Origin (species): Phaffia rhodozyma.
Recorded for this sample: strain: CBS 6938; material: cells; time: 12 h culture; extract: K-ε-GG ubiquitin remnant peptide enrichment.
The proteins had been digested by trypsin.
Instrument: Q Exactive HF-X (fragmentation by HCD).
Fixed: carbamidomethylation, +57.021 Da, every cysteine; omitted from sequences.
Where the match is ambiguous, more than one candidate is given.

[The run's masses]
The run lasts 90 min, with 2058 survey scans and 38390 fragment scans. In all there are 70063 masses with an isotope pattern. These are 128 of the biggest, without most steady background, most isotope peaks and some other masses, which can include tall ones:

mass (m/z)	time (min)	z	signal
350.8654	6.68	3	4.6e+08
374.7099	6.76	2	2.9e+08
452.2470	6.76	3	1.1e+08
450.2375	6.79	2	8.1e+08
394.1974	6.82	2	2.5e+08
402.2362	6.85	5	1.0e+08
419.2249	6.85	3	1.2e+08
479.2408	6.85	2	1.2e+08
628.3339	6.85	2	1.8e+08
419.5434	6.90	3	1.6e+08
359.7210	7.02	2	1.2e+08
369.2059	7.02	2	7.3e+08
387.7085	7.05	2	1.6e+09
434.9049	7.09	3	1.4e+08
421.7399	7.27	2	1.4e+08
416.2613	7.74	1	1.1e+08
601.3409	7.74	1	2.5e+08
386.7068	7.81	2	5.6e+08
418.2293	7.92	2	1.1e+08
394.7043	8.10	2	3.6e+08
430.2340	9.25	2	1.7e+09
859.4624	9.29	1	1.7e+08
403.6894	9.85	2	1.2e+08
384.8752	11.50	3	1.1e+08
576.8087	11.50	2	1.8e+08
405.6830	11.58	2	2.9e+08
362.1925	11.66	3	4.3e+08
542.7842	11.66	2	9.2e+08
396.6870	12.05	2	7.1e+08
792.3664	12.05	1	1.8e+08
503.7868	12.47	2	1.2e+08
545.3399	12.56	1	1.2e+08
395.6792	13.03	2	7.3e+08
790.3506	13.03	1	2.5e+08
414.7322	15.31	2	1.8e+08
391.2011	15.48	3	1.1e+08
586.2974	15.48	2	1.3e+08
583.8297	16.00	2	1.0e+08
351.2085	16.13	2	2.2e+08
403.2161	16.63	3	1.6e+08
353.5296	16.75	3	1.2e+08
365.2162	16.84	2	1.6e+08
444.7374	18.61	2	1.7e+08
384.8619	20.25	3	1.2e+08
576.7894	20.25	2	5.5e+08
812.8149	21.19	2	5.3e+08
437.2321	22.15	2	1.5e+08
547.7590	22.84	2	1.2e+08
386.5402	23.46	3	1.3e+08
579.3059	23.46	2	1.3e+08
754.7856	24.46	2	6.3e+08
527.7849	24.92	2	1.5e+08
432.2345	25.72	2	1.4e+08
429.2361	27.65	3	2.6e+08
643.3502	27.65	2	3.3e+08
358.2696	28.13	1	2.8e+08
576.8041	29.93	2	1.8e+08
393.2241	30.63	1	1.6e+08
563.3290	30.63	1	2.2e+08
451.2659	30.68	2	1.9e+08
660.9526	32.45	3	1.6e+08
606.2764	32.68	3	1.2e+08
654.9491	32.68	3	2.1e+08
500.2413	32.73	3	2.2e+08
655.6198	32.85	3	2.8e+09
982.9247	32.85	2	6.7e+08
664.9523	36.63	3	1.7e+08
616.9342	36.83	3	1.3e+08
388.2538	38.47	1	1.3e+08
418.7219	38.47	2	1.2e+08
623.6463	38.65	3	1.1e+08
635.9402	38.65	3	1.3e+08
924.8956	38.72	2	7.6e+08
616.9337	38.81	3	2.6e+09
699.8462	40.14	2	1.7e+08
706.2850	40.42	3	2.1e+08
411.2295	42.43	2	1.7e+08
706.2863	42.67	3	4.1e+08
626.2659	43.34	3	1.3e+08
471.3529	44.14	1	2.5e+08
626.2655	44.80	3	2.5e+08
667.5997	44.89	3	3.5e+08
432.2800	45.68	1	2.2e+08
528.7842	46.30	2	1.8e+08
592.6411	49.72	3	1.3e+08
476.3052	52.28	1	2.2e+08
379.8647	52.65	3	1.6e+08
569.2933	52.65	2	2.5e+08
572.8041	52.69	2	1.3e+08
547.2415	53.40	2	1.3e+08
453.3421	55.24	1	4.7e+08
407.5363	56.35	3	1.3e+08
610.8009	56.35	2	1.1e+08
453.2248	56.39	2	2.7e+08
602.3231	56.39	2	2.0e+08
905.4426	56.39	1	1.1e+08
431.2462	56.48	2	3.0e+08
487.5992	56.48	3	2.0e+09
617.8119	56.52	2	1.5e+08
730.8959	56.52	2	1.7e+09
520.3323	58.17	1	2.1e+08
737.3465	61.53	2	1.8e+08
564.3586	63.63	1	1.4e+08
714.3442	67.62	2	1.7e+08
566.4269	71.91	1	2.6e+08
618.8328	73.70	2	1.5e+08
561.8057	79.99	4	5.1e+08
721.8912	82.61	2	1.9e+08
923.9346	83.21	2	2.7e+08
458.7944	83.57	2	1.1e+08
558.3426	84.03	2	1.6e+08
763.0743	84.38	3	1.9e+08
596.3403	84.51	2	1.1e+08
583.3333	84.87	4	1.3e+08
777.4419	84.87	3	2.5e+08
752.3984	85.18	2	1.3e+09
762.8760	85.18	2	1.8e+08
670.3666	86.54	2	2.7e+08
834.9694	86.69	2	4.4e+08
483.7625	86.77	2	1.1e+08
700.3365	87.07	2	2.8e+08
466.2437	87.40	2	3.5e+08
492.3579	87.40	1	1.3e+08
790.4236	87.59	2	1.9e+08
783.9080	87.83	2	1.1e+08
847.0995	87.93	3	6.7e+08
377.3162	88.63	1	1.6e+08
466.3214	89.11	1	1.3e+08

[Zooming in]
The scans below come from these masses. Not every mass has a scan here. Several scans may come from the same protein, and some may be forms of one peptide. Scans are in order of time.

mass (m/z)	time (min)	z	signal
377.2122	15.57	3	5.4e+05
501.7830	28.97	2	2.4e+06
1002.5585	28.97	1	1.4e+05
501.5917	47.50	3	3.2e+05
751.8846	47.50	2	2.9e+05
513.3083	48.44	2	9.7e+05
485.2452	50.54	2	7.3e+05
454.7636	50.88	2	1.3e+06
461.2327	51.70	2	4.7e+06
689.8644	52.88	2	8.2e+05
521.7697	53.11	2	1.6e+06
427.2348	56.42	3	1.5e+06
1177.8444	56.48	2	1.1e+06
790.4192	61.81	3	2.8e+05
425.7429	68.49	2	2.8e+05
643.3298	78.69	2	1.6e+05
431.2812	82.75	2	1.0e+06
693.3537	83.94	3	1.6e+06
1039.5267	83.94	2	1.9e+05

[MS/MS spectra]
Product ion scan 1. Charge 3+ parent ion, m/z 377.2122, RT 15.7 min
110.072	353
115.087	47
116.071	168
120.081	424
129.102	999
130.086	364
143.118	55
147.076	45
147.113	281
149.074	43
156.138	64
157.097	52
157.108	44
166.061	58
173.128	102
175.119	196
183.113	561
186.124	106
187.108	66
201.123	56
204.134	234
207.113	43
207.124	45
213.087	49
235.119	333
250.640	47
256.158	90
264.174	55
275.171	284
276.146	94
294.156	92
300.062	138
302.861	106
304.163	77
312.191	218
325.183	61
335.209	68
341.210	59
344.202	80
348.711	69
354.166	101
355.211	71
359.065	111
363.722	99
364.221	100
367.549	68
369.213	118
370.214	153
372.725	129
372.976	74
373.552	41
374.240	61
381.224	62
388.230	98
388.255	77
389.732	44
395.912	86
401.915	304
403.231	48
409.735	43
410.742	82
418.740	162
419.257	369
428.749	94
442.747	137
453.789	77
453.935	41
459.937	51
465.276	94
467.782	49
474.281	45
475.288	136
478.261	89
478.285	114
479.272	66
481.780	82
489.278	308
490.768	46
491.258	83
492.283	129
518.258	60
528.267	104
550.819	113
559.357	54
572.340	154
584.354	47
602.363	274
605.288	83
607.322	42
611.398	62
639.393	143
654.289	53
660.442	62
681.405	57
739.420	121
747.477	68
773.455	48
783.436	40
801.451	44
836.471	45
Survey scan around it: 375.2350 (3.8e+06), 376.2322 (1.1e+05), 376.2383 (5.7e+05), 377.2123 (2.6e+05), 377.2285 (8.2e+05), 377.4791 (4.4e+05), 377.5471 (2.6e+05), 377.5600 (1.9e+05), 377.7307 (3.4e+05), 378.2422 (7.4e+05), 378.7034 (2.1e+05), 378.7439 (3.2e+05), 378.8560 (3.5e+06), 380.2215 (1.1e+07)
Ions assigned:
- y1 +R, 175.12
- y3 +NV, 388.23
- y4 +T, 489.28
- y5 +L, 602.36
- y6 +H, 739.42
- y6++, 370.21
- y7 +P, 836.47
- y7++, 418.74
- y8+++ +H, 325.18
- b2 +GV, 157.10
- b3 +H, 294.16
- b5 +PH, 528.27
- b9++, 478.26
- y1-H2O, 157.11
- y5-H2O, 584.35
- y7-H2O++, 409.74
- b3-H2O, 276.15
- a2, 129.10
- imm. H, 110.07
Candidates:
1) GVHPHLTNVR 99%

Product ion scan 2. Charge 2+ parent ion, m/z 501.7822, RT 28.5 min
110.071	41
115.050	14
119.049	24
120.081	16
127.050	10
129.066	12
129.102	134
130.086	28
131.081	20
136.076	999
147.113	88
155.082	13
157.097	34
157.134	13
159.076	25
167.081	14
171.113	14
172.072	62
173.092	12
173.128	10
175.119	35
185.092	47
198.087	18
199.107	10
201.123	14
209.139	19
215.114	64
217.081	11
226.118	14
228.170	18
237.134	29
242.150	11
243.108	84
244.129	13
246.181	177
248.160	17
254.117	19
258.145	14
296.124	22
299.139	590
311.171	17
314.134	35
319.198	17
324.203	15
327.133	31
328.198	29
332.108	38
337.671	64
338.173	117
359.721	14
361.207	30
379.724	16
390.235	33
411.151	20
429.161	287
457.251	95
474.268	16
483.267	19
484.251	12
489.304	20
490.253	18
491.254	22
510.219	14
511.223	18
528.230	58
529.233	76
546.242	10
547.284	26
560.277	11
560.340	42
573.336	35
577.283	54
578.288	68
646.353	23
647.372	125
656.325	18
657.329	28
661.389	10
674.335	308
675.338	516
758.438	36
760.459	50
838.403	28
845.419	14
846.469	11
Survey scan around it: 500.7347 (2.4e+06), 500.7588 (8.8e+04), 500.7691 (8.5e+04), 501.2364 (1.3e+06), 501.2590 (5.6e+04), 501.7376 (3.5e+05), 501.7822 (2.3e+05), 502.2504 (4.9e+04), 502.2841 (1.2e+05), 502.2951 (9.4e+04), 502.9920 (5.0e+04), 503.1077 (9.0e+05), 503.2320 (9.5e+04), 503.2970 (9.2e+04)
Ions assigned:
- y1 +K, 147.11
- y2 +T, 248.16
- y3 +A, 319.20
- y4 +A, 390.24
- y5 +V, 489.30
- y6 +A, 560.34
- y7 +S, 647.37
- y8 +I, 760.46
- b2 +GG, 115.05
- b3 +G, 172.07
- b4 +A, 243.11
- y1-H2O, 129.10
- y1-NH3, 130.09
- a4, 215.11
Candidates:
1) GGGAISAVAATK 90%
Probably mixed in: YYPSEDVK (2+), giving y2 246.18, b2 327.13, y3 361.21, y4 490.25, b4 511.22, y5 577.28, y6 674.34

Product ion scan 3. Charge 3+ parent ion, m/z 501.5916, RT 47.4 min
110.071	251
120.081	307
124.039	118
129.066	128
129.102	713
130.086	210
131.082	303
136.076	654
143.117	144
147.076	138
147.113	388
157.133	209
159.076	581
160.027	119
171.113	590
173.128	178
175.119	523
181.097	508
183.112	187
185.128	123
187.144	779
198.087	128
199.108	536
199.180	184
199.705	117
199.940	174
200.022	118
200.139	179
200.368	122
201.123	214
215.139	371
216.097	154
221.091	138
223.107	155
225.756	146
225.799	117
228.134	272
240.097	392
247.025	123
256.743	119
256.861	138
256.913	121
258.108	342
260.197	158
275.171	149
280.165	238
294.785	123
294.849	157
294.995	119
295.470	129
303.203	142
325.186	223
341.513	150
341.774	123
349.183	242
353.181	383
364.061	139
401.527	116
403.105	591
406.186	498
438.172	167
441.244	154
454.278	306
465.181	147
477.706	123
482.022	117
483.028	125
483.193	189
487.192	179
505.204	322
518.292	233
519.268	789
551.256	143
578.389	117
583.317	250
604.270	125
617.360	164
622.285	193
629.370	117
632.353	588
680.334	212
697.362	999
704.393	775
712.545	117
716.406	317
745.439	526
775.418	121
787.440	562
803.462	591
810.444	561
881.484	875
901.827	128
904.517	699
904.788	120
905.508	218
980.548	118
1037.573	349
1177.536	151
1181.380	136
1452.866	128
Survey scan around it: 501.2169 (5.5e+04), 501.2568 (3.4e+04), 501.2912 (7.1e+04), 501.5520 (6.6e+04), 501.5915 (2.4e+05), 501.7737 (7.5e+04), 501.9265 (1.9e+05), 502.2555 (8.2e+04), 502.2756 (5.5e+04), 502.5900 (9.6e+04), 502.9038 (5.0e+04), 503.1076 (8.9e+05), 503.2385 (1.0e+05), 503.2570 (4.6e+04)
Ions assigned:
- y1 +K, 147.11
- y2 +L, 260.20
- y4 +GH, 454.28
- y5 +E, 583.32
- y6 +N, 697.36
- y6++, 349.18
- y7 +L, 810.44
- y8 +A, 881.48
- y8++, 441.24
- y9 +V, 980.55
- y10 +G, 1037.57
- b2 +TG, 159.08
- b3 +G, 216.10
- b7, 622.29
- y1-H2O, 129.10
- y1-NH3, 130.09
- y6-NH3, 680.33
- b3-H2O, 198.09
- b6-H2O, 505.20
- b7-H2O, 604.27
- a2, 131.08
- internal-GVA, 228.13
- internal-NEGH, 438.17
- imm. H, 110.07
- imm. Y, 136.08
Candidates:
1) TGGSYGVALNEGHLK 99%

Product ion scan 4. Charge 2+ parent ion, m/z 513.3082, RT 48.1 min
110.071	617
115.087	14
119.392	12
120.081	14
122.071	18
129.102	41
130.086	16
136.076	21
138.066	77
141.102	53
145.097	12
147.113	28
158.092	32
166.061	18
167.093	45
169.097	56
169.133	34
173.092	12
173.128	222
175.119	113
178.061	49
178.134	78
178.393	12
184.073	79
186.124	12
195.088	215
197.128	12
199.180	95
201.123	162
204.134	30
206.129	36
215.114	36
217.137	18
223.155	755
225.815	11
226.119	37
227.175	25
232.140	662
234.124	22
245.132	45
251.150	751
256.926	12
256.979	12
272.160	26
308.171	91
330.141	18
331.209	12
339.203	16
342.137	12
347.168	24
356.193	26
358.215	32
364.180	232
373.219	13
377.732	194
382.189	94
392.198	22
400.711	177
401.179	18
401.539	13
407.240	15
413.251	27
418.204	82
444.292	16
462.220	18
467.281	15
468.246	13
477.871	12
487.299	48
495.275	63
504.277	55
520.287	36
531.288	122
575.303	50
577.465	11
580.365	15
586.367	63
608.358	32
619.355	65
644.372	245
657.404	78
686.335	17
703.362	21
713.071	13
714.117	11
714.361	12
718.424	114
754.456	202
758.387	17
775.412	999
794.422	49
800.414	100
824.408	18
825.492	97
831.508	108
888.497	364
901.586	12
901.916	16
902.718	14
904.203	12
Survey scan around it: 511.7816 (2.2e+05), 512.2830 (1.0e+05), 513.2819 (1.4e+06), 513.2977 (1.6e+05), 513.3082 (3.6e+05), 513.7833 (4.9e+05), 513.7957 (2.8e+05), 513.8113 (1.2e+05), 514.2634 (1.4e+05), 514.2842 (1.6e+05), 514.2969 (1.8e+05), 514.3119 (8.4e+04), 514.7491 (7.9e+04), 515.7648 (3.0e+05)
Ions assigned:
- y1 +R, 175.12
- y4 +NVV, 487.30
- y5 +V, 586.37
- y6 +A, 657.40
- y7 +P, 754.46
- y7++, 377.73
- y8 +A, 825.49
- y8++, 413.25
- b2 +SI, 201.12
- b3 +A, 272.16
- y1-NH3, 158.09
- a2, 173.13
Candidates:
1) SIAPAVNVVR 90%
Probably mixed in: HLMLLADGR (2+), giving y2 232.14, b2 251.15, y3 347.17, b3 382.19, y4 418.20, b4 495.28, y5 531.29, b5 608.36, y6 644.37, y7 775.41, b7 794.42, y8 888.50

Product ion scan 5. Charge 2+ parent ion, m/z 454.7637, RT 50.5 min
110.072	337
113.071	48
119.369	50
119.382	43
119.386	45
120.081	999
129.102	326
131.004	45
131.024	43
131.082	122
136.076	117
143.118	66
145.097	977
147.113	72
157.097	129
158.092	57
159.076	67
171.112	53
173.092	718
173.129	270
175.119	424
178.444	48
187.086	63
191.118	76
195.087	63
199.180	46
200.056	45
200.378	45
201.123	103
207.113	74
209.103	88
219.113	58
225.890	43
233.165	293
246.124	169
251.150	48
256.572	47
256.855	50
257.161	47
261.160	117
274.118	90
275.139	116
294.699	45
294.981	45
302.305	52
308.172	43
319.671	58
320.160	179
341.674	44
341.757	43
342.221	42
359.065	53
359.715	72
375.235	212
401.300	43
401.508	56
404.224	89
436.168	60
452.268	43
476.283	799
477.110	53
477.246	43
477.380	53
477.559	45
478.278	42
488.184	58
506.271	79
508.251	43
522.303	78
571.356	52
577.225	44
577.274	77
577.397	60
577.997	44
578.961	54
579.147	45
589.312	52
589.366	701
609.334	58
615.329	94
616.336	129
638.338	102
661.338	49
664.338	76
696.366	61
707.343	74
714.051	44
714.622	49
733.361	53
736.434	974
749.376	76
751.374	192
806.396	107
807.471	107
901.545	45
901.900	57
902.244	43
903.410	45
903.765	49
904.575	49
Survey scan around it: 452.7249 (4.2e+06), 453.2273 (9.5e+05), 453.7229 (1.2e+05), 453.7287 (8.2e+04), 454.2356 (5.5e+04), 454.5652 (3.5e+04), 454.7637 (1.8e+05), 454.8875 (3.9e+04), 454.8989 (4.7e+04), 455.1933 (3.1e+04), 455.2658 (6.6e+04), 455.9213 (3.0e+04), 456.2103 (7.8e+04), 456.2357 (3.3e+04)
Ions assigned:
- y1 +R, 175.12
- y3 +TV, 375.24
- y4 +T, 476.28
- y5 +L, 589.37
- y6 +F, 736.43
- y7 +A, 807.47
- b2 +TA, 173.09
- b3 +F, 320.16
- y1-NH3, 158.09
- y2-NH3, 257.16
- y5-H2O, 571.36
- y6-H2O++, 359.72
- a2, 145.10
- internal-TV-CO, 173.13
- internal-AF-CO, 191.12
- internal-TV, 201.12
- internal-AF, 219.11
- internal-FL-CO, 233.17
- internal-FL, 261.16
- imm. F, 120.08
Candidates:
1) TAFLTTVR 99%

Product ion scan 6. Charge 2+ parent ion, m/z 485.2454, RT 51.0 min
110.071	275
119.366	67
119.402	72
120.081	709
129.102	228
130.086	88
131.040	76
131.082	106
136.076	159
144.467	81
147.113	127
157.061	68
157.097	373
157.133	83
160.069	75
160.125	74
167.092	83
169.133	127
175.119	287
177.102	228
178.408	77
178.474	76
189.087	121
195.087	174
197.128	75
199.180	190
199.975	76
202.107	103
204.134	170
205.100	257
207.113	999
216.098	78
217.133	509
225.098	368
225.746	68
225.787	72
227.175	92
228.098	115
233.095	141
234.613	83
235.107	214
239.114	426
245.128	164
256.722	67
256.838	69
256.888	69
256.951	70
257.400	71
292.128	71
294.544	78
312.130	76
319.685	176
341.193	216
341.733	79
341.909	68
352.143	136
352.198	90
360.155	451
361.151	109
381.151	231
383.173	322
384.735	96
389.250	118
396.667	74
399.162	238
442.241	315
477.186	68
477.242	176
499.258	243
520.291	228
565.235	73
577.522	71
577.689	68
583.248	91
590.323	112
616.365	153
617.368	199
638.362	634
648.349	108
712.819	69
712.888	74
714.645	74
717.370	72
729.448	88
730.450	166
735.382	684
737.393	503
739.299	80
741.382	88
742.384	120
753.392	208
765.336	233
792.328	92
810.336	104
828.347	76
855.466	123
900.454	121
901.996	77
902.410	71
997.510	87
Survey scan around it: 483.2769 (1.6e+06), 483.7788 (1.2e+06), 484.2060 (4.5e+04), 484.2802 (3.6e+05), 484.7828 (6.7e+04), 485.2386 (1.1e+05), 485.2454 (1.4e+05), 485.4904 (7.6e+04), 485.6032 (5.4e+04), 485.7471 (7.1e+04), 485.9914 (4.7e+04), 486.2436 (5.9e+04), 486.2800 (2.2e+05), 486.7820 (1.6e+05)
Ions assigned:
- y1 +R, 175.12
- y3 +TL, 389.25
- y4 +M, 520.29
- y5 +Q, 648.35
- y6 +S, 735.38
- b2 +SF, 235.11
- y6-H2O, 717.37
- a2, 207.11
- internal-QMT, 361.15
- imm. F, 120.08
Candidates:
1) SFSQMTLR 99%

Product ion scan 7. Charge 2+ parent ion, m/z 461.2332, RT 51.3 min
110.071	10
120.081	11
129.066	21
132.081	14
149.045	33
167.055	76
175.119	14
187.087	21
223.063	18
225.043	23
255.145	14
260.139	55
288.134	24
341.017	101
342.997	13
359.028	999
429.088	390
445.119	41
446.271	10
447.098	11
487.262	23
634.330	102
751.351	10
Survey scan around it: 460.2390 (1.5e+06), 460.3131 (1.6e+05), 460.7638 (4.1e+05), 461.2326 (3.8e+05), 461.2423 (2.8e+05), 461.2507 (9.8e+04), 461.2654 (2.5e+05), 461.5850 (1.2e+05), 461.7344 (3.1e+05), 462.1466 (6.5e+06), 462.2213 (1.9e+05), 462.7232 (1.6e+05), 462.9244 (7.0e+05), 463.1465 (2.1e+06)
Ions assigned:
- y1 +R, 175.12
- y4 +SQP, 487.26
- y5 +F, 634.33
- b2 +TW, 288.13
- y2-NH3, 255.15
- a2, 260.14
- imm. F, 120.08
Candidates:
1) TWFSQPR 90%

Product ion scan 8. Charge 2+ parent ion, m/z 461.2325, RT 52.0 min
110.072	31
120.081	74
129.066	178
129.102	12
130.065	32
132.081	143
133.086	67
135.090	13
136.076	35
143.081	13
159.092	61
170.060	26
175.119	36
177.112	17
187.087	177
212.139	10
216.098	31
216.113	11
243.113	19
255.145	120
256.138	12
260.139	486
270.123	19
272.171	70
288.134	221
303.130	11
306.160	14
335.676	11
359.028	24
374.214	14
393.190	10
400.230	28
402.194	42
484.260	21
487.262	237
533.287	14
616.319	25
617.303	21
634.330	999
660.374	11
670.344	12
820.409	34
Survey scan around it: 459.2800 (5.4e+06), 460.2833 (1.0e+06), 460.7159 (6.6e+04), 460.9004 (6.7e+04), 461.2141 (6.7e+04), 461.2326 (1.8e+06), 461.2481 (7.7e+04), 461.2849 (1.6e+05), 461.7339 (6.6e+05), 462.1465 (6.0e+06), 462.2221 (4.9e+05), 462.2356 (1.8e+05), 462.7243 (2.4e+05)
Same precursor as scan 7. The peaks in common include scan 7's b2, y1, y4 and y5.
Ions assigned:
- y1 +R, 175.12
- y2 +P, 272.17
- y3 +Q, 400.23
- y4 +S, 487.26
- y5 +F, 634.33
- y6 +W, 820.41
- b2 +TW, 288.13
- y2-NH3, 255.15
- y5-H2O, 616.32
- y5-NH3, 617.30
- y6-NH3++, 402.19
- b2-H2O, 270.12
- a2, 260.14
- internal-SQ, 216.10
- imm. F, 120.08
- imm. W, 159.09
Candidates:
1) TWFSQPR 99%

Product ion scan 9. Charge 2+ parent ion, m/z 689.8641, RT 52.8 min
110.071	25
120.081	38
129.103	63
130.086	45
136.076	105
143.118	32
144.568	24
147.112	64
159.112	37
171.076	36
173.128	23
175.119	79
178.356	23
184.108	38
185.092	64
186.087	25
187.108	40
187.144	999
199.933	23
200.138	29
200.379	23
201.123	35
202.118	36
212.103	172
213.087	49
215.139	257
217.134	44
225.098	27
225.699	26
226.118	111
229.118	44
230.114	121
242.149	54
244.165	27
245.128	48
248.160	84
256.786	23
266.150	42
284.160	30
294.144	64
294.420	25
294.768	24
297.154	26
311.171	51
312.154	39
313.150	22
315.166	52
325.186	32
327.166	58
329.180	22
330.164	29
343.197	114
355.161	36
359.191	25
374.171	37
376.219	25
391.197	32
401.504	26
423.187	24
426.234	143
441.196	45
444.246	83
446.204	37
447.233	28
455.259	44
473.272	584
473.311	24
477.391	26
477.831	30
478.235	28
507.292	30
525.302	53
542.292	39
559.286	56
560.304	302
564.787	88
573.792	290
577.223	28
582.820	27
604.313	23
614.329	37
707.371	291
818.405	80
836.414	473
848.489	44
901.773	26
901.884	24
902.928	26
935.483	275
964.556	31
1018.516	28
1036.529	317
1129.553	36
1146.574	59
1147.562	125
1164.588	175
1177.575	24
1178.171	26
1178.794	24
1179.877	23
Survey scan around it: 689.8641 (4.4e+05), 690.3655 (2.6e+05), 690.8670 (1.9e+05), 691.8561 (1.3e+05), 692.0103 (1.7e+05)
Ions assigned:
- y1 +K, 147.11
- y2 +T, 248.16
- y3 +Q, 376.22
- y4 +P, 473.27
- y5 +S, 560.30
- y6 +F, 707.37
- y7 +E, 836.41
- y8 +V, 935.48
- y9 +T, 1036.53
- y10 +Q, 1164.59
- b2 +TI, 215.14
- b3 +Q, 343.20
- b4 +T, 444.25
- y1-H2O, 129.10
- y1-NH3, 130.09
- y3-NH3, 359.19
- y4-H2O, 455.26
- y5-H2O, 542.29
- y7-H2O, 818.41
- y9-H2O, 1018.52
- y10-H2O, 1146.57
- y10-NH3, 1147.56
- y10-H2O++, 573.79
- b3-H2O, 325.19
- b4-H2O, 426.23
- b5-H2O, 525.30
- a2, 187.14
- internal-TV-CO, 173.13
- internal-SP, 185.09
- internal-TV, 201.12
- internal-QT-CO, 202.12
- internal-QT-H2O, 212.10
- internal-PQ, 226.12
- internal-VE, 229.12
- internal-QT, 230.11
- internal-IQ, 242.15
- internal-QTV-H2O, 311.17
- internal-TVE-H2O, 312.15
- internal-SPQ, 313.15
- internal-PQT, 327.17
- internal-QTV, 329.18
- internal-TVE, 330.16
- imm. F, 120.08
Candidates:
1) TIQTVEFSPQTK 99%

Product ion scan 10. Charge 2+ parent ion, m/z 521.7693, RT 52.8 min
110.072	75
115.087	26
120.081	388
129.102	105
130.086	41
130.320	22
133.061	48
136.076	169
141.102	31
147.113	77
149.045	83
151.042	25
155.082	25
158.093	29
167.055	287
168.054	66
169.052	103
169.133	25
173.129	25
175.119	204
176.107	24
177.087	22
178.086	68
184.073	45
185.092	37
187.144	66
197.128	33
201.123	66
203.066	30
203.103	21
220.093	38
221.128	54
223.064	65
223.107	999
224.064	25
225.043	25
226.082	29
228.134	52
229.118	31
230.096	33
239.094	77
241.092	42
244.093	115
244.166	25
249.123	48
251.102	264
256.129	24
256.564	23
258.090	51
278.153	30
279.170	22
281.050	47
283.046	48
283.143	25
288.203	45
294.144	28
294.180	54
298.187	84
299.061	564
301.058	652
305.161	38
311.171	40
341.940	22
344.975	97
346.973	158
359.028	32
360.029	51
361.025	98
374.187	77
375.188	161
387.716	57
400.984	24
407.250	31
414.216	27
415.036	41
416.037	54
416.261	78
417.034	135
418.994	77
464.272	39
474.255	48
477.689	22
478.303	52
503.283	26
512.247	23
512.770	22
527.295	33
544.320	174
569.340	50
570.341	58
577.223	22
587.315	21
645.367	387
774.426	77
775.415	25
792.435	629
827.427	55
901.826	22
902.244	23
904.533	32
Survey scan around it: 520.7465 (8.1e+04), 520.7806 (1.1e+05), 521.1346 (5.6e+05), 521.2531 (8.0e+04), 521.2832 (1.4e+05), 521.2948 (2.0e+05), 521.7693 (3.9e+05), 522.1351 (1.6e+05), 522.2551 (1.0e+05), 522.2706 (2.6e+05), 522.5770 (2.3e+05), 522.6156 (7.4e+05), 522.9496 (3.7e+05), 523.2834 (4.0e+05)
Ions assigned:
- y1 +R, 175.12
- y2 +L, 288.20
- y3 +Q, 416.26
- y4 +Q, 544.32
- y5 +T, 645.37
- y6 +F, 792.44
- b2 +SY, 251.10
- y1-NH3, 158.09
- y4-NH3, 527.30
- y6-H2O, 774.43
- y6-NH3, 775.42
- y6-H2O++, 387.72
- a2, 223.11
- imm. F, 120.08
- imm. Y, 136.08
Candidates:
1) SYFTQQLR 99%

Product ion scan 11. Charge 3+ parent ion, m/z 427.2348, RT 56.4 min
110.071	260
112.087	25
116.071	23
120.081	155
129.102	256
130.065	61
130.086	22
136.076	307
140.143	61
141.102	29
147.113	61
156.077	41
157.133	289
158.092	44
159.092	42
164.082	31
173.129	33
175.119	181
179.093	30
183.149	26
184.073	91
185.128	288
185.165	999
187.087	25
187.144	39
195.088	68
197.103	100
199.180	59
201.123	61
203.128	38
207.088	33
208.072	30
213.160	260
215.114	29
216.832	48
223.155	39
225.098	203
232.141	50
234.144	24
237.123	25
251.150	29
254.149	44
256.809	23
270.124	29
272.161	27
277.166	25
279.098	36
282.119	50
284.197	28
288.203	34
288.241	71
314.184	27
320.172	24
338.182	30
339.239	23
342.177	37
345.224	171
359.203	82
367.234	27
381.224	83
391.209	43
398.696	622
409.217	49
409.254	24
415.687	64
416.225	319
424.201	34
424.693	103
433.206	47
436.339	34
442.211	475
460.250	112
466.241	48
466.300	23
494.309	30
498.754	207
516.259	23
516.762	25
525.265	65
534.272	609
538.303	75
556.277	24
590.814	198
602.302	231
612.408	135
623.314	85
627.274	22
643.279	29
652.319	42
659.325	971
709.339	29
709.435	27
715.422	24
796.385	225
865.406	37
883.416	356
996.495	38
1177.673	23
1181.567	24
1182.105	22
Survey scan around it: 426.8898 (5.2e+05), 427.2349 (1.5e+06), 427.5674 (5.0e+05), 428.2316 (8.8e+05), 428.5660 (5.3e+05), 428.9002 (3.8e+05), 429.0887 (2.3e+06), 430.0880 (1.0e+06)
Ions assigned:
- y1 +R, 175.12
- y3 +PS, 359.20
- y4 +G, 416.23
- y5 +W, 602.30
- y6 +G, 659.33
- y7 +H, 796.39
- y7++, 398.70
- y8 +S, 883.42
- y8++, 442.21
- y9 +L, 996.50
- y9++, 498.75
- y10++ +A, 534.27
- y11++ +L, 590.81
- b2 +VL, 213.16
- b3 +A, 284.20
- y1-NH3, 158.09
- y3-NH3, 342.18
- y8-H2O, 865.41
- y8-H2O++, 433.21
- y10-H2O++, 525.27
- b5-H2O, 466.30
- a2, 185.17
- internal-LA-CO, 157.13
- internal-LS-CO, 173.13
- internal-LA, 185.13
- internal-HG, 195.09
- internal-SH-CO, 197.10
- internal-LS, 201.12
- internal-SH-H2O, 207.09
- internal-SH, 225.10
- internal-ALS-H2O, 254.15
- internal-ALS, 272.16
- internal-SHG, 282.12
- internal-LSH-H2O, 320.17
- internal-LSH, 338.18
- internal-ALSH, 409.22
- imm. H, 110.07
- imm. R-NH3, 112.09
- imm. W, 159.09
Candidates:
1) VLALSHGWGPSR 99%

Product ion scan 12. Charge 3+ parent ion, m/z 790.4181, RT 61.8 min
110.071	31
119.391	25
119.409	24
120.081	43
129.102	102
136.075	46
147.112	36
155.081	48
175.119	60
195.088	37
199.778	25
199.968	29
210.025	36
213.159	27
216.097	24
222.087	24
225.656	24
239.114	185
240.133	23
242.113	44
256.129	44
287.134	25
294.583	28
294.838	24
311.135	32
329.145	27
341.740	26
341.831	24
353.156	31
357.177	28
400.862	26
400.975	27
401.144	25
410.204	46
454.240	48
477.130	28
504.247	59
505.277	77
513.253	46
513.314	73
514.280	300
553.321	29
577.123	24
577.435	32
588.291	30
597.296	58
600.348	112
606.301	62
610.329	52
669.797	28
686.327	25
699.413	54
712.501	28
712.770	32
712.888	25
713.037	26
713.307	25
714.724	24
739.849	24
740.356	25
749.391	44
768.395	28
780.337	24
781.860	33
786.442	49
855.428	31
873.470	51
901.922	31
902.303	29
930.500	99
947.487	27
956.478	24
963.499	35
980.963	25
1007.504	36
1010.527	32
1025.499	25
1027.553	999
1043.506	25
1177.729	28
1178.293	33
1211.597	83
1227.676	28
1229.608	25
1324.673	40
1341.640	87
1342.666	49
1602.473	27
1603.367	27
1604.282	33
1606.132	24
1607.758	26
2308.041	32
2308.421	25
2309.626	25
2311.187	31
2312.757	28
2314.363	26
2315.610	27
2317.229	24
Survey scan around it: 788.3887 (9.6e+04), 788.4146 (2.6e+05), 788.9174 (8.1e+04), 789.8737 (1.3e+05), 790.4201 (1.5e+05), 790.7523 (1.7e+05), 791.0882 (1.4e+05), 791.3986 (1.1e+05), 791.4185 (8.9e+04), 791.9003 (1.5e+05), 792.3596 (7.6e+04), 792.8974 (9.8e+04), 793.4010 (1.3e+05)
Ions assigned:
- y1 +R, 175.12
- y4 +PQI, 513.31
- y5 +S, 600.35
- y6 +V, 699.41
- y7 +S, 786.44
- y8 +S, 873.47
- y9 +G, 930.50
- y10 +P, 1027.55
- y10++, 514.28
- y12 +SI, 1227.68
- b3 +NPK(+114.04), 454.24
- b5 +GV, 610.33
- b7 +SA, 768.40
- b8 +S, 855.43
- b9 +T, 956.48
- b10 +S, 1043.51
- b12 +VS, 1229.61
- y10-NH3, 1010.53
- y10-H2O++, 505.28
- y15-NH3++, 749.39
- b10-H2O, 1025.50
- b10-H2O++, 513.25
- b12-H2O, 1211.60
- b12-H2O++, 606.30
- b13-H2O, 1324.67
- internal-PG, 155.08
- internal-PGS, 242.11
- internal-PGSS, 329.15
Candidates:
1) NPK(+114.04)GVSASTSVSIPGSSVSPQIR 99%

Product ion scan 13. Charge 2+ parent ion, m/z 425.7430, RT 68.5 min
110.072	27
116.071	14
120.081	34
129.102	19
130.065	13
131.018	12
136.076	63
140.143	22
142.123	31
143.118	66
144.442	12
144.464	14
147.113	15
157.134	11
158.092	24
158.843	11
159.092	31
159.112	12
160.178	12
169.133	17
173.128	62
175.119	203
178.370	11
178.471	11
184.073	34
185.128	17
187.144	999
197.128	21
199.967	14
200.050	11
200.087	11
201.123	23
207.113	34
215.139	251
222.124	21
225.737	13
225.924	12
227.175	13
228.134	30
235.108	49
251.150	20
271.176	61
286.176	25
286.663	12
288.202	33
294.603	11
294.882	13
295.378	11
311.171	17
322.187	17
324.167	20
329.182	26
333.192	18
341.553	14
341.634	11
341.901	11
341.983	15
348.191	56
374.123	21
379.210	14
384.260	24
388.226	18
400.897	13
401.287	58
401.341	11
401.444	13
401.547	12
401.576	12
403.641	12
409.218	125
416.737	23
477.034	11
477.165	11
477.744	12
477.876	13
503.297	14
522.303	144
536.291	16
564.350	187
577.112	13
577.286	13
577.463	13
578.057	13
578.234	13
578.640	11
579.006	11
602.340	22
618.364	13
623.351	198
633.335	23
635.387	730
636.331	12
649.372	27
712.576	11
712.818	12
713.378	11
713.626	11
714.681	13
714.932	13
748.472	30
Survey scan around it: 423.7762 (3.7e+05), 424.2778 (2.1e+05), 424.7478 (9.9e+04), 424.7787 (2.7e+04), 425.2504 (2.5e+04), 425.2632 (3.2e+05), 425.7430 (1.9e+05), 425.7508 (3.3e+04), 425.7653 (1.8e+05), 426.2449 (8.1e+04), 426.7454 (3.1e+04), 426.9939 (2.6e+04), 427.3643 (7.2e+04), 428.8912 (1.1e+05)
Ions assigned:
- y1 +R, 175.12
- y2 +F, 322.19
- y3 +S, 409.22
- y4 +L, 522.30
- y5 +T, 623.35
- b3 +GGL, 228.13
- b4 +T, 329.18
- y1-NH3, 158.09
- y7-H2O++, 388.23
- b4-H2O, 311.17
- p-H2O++, 416.74
- imm. F, 120.08
Candidates:
1) GGLTLSFR 80%
2) other 20%

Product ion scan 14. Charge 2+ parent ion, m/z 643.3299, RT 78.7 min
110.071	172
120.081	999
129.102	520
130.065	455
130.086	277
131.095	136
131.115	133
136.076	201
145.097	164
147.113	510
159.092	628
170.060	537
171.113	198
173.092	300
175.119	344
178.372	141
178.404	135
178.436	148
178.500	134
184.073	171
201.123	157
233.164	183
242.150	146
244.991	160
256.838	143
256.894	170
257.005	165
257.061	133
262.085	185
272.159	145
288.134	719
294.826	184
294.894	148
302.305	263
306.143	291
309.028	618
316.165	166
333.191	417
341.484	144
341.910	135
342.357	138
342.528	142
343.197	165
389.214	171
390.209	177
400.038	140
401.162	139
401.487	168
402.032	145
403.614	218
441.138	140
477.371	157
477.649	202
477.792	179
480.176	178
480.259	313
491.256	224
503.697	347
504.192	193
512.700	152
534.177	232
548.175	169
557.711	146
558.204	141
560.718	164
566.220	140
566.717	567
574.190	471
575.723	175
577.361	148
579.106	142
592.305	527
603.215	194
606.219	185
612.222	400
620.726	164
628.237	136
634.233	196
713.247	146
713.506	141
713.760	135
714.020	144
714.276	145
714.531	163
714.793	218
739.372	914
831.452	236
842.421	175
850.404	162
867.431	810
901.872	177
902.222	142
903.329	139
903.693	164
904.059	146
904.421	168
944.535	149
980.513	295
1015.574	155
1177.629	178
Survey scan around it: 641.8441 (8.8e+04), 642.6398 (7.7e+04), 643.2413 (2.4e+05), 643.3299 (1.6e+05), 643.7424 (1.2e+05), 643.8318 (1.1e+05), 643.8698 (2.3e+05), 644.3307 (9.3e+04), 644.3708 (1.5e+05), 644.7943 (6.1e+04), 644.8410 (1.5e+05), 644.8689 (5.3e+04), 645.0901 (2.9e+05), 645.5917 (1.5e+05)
Ions assigned:
- y1 +R, 175.12
- y3 +SA, 333.19
- y4 +G, 390.21
- y5 +T, 491.26
- y6 +T, 592.31
- y7 +F, 739.37
- y8 +Q, 867.43
- y9 +L, 980.51
- b3 +ASF, 306.14
- y3-NH3, 316.17
- y8-NH3, 850.40
- b3-H2O, 288.13
- imm. F, 120.08
Candidates:
1) ASFLQFTTGSAR 99%

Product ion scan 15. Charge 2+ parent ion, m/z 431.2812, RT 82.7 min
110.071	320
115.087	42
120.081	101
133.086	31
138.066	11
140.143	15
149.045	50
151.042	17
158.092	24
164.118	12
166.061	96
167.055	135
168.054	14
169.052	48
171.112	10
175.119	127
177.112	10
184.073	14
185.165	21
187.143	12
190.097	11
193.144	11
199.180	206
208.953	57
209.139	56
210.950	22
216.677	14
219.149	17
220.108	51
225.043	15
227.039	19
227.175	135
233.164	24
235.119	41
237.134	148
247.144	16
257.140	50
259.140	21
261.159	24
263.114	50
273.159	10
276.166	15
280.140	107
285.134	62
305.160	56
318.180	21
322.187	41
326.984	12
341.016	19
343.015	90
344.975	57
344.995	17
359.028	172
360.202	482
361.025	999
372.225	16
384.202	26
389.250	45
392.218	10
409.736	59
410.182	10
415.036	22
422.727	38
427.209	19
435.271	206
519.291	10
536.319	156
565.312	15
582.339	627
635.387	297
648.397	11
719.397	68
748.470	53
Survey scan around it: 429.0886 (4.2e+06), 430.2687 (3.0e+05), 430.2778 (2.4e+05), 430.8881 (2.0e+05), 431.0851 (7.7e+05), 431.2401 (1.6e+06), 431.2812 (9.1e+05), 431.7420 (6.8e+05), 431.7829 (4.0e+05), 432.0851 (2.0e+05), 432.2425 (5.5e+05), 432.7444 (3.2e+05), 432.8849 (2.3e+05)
Ions assigned:
- y1 +R, 175.12
- y2 +T, 276.17
- y3 +L, 389.25
- y4 +F, 536.32
- y5 +V, 635.39
- y6 +L, 748.47
- b2 +LL, 227.18
- y1-NH3, 158.09
- y2-NH3, 259.14
- y3-NH3, 372.23
- y4-NH3, 519.29
- a2, 199.18
- imm. F, 120.08
Candidates:
1) LLVFLTR 99%

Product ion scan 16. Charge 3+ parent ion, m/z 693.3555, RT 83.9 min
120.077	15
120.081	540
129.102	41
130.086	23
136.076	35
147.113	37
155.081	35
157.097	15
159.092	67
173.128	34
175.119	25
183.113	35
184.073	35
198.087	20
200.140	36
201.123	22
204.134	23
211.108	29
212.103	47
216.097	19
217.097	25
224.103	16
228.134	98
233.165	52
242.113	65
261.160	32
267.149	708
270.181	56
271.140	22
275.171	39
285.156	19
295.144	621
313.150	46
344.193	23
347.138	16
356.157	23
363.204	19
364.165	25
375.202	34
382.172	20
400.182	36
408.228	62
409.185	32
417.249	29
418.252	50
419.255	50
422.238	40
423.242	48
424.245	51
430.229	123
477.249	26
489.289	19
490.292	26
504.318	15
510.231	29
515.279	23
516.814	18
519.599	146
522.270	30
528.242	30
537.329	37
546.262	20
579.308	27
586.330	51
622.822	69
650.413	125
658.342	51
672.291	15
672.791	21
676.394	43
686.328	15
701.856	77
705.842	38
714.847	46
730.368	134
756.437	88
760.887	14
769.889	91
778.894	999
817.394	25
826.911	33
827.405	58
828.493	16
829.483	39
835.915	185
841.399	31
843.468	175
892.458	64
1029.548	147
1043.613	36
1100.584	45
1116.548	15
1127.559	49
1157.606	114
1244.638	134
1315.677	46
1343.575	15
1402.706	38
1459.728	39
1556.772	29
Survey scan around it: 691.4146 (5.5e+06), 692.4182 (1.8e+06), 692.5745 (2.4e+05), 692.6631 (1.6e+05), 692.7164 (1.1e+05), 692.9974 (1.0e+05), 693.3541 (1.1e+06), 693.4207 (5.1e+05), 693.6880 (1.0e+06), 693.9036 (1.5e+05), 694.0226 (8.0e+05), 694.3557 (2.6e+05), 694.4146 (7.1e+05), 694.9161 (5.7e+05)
Ions assigned:
- y1 +K, 147.11
- y4 +PGE, 430.23
- y5 +R, 586.33
- y7 +GL, 756.44
- y8 +S, 843.47
- y8++, 422.24
- y9 +W, 1029.55
- y9++, 515.28
- y10 +A, 1100.58
- y11 +G, 1157.61
- y11++, 579.31
- y12 +S, 1244.64
- y12++, 622.82
- y13 +A, 1315.68
- y13++, 658.34
- y14 +S, 1402.71
- y14++, 701.86
- y15 +G, 1459.73
- y15++, 730.37
- y16 +P, 1556.77
- y16++, 778.89
- y17++ +N, 835.92
- y18++ +I, 892.46
- b2 +FF, 295.14
- b3 +I, 408.23
- b4 +N, 522.27
- y1-H2O, 129.10
- y1-NH3, 130.09
- y5-NH3++, 285.16
- y16-H2O++, 769.89
- y17-H2O++, 826.91
- y17-NH3++, 827.41
- b8-NH3, 817.39
- a2, 267.15
- internal-PG, 155.08
- internal-GSA-H2O, 198.09
- internal-IN-CO, 200.14
- internal-NP, 212.10
- internal-GSA, 216.10
- internal-PGS-H2O, 224.10
- internal-IN, 228.13
- internal-FI-CO, 233.17
- internal-PGS, 242.11
- internal-FI, 261.16
- internal-PGSA, 313.15
- internal-NPGS, 356.16
- internal-FIN, 375.20
- internal-PGSAS, 400.18
- imm. F, 120.08
- imm. W, 159.09
Candidates:
1) FFINPGSASGAWSGLRPGEK 99%

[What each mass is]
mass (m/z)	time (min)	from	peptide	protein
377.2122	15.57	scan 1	GVHPHLTNVR	HECT-type E3 ubiquitin transferase (A0A0F7SKR7)
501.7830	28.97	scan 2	GGGAISAVAATK	signal-recognition-particle GTPase (A0A0F7SS59)
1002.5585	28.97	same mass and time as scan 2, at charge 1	GGGAISAVAATK	signal-recognition-particle GTPase (A0A0F7SS59)
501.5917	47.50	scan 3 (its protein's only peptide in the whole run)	TGGSYGVALNEGHLK	General transcription and DNA repair factor IIH (A0A0F7SUG9) (rests on one peptide)
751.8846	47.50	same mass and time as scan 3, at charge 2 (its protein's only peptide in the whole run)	TGGSYGVALNEGHLK	General transcription and DNA repair factor IIH (A0A0F7SUG9) (rests on one peptide)
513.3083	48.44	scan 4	SIAPAVNVVR	Vacuolar protein sorting-associated protein 29 (A0A0F7SIG6)
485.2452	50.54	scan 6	SFSQMTLR	HECT-type E3 ubiquitin transferase (A0A0F7SKR7)
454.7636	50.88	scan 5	TAFLTTVR	HECT-type E3 ubiquitin transferase (A0A0F7SKR7)
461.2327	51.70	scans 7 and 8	TWFSQPR	HECT-type E3 ubiquitin transferase (A0A0F7SKR7)
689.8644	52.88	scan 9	TIQTVEFSPQTK	HECT-type E3 ubiquitin transferase (A0A0F7SKR7)
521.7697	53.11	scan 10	SYFTQQLR	HECT-type E3 ubiquitin transferase (A0A0F7SKR7)
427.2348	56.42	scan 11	VLALSHGWGPSR	HECT-type E3 ubiquitin transferase (A0A0F7SKR7)
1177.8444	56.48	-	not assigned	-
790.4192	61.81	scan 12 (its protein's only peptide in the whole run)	NPK(+114.04)GVSASTSVSIPGSSVSPQIR	PIN domain (A0A0F7SSI6) (rests on one peptide)
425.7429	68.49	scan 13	GGLTLSFR (uncertain)	HECT-type E3 ubiquitin transferase (A0A0F7SKR7), if the peptide is right
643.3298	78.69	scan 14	ASFLQFTTGSAR	HECT-type E3 ubiquitin transferase (A0A0F7SKR7)
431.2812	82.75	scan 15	LLVFLTR	HECT-type E3 ubiquitin transferase (A0A0F7SKR7)
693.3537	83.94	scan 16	FFINPGSASGAWSGLRPGEK	Vacuolar protein sorting-associated protein 29 (A0A0F7SIG6)
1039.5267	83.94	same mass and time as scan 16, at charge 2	FFINPGSASGAWSGLRPGEK	Vacuolar protein sorting-associated protein 29 (A0A0F7SIG6)

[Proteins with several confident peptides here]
- Scans 1, 5, 6, 7, 8, 9, 10, 11, 14 and 15: 9 peptides of HECT-type E3 ubiquitin transferase (A0A0F7SKR7, Phaffia rhodozyma). These scans cover residues 74-85, 159-170, 1698-1704, 1763-1769, 1974-1981, 2053-2062, 2996-3003, 3511-3518 and 3807-3818 of its 3887 residues. Scan 13 may belong here too.
- Scans 4 and 16: 2 peptides of Vacuolar protein sorting-associated protein 29 (A0A0F7SIG6, Phaffia rhodozyma). These scans cover residues 72-81 and 150-169 of its 230 residues.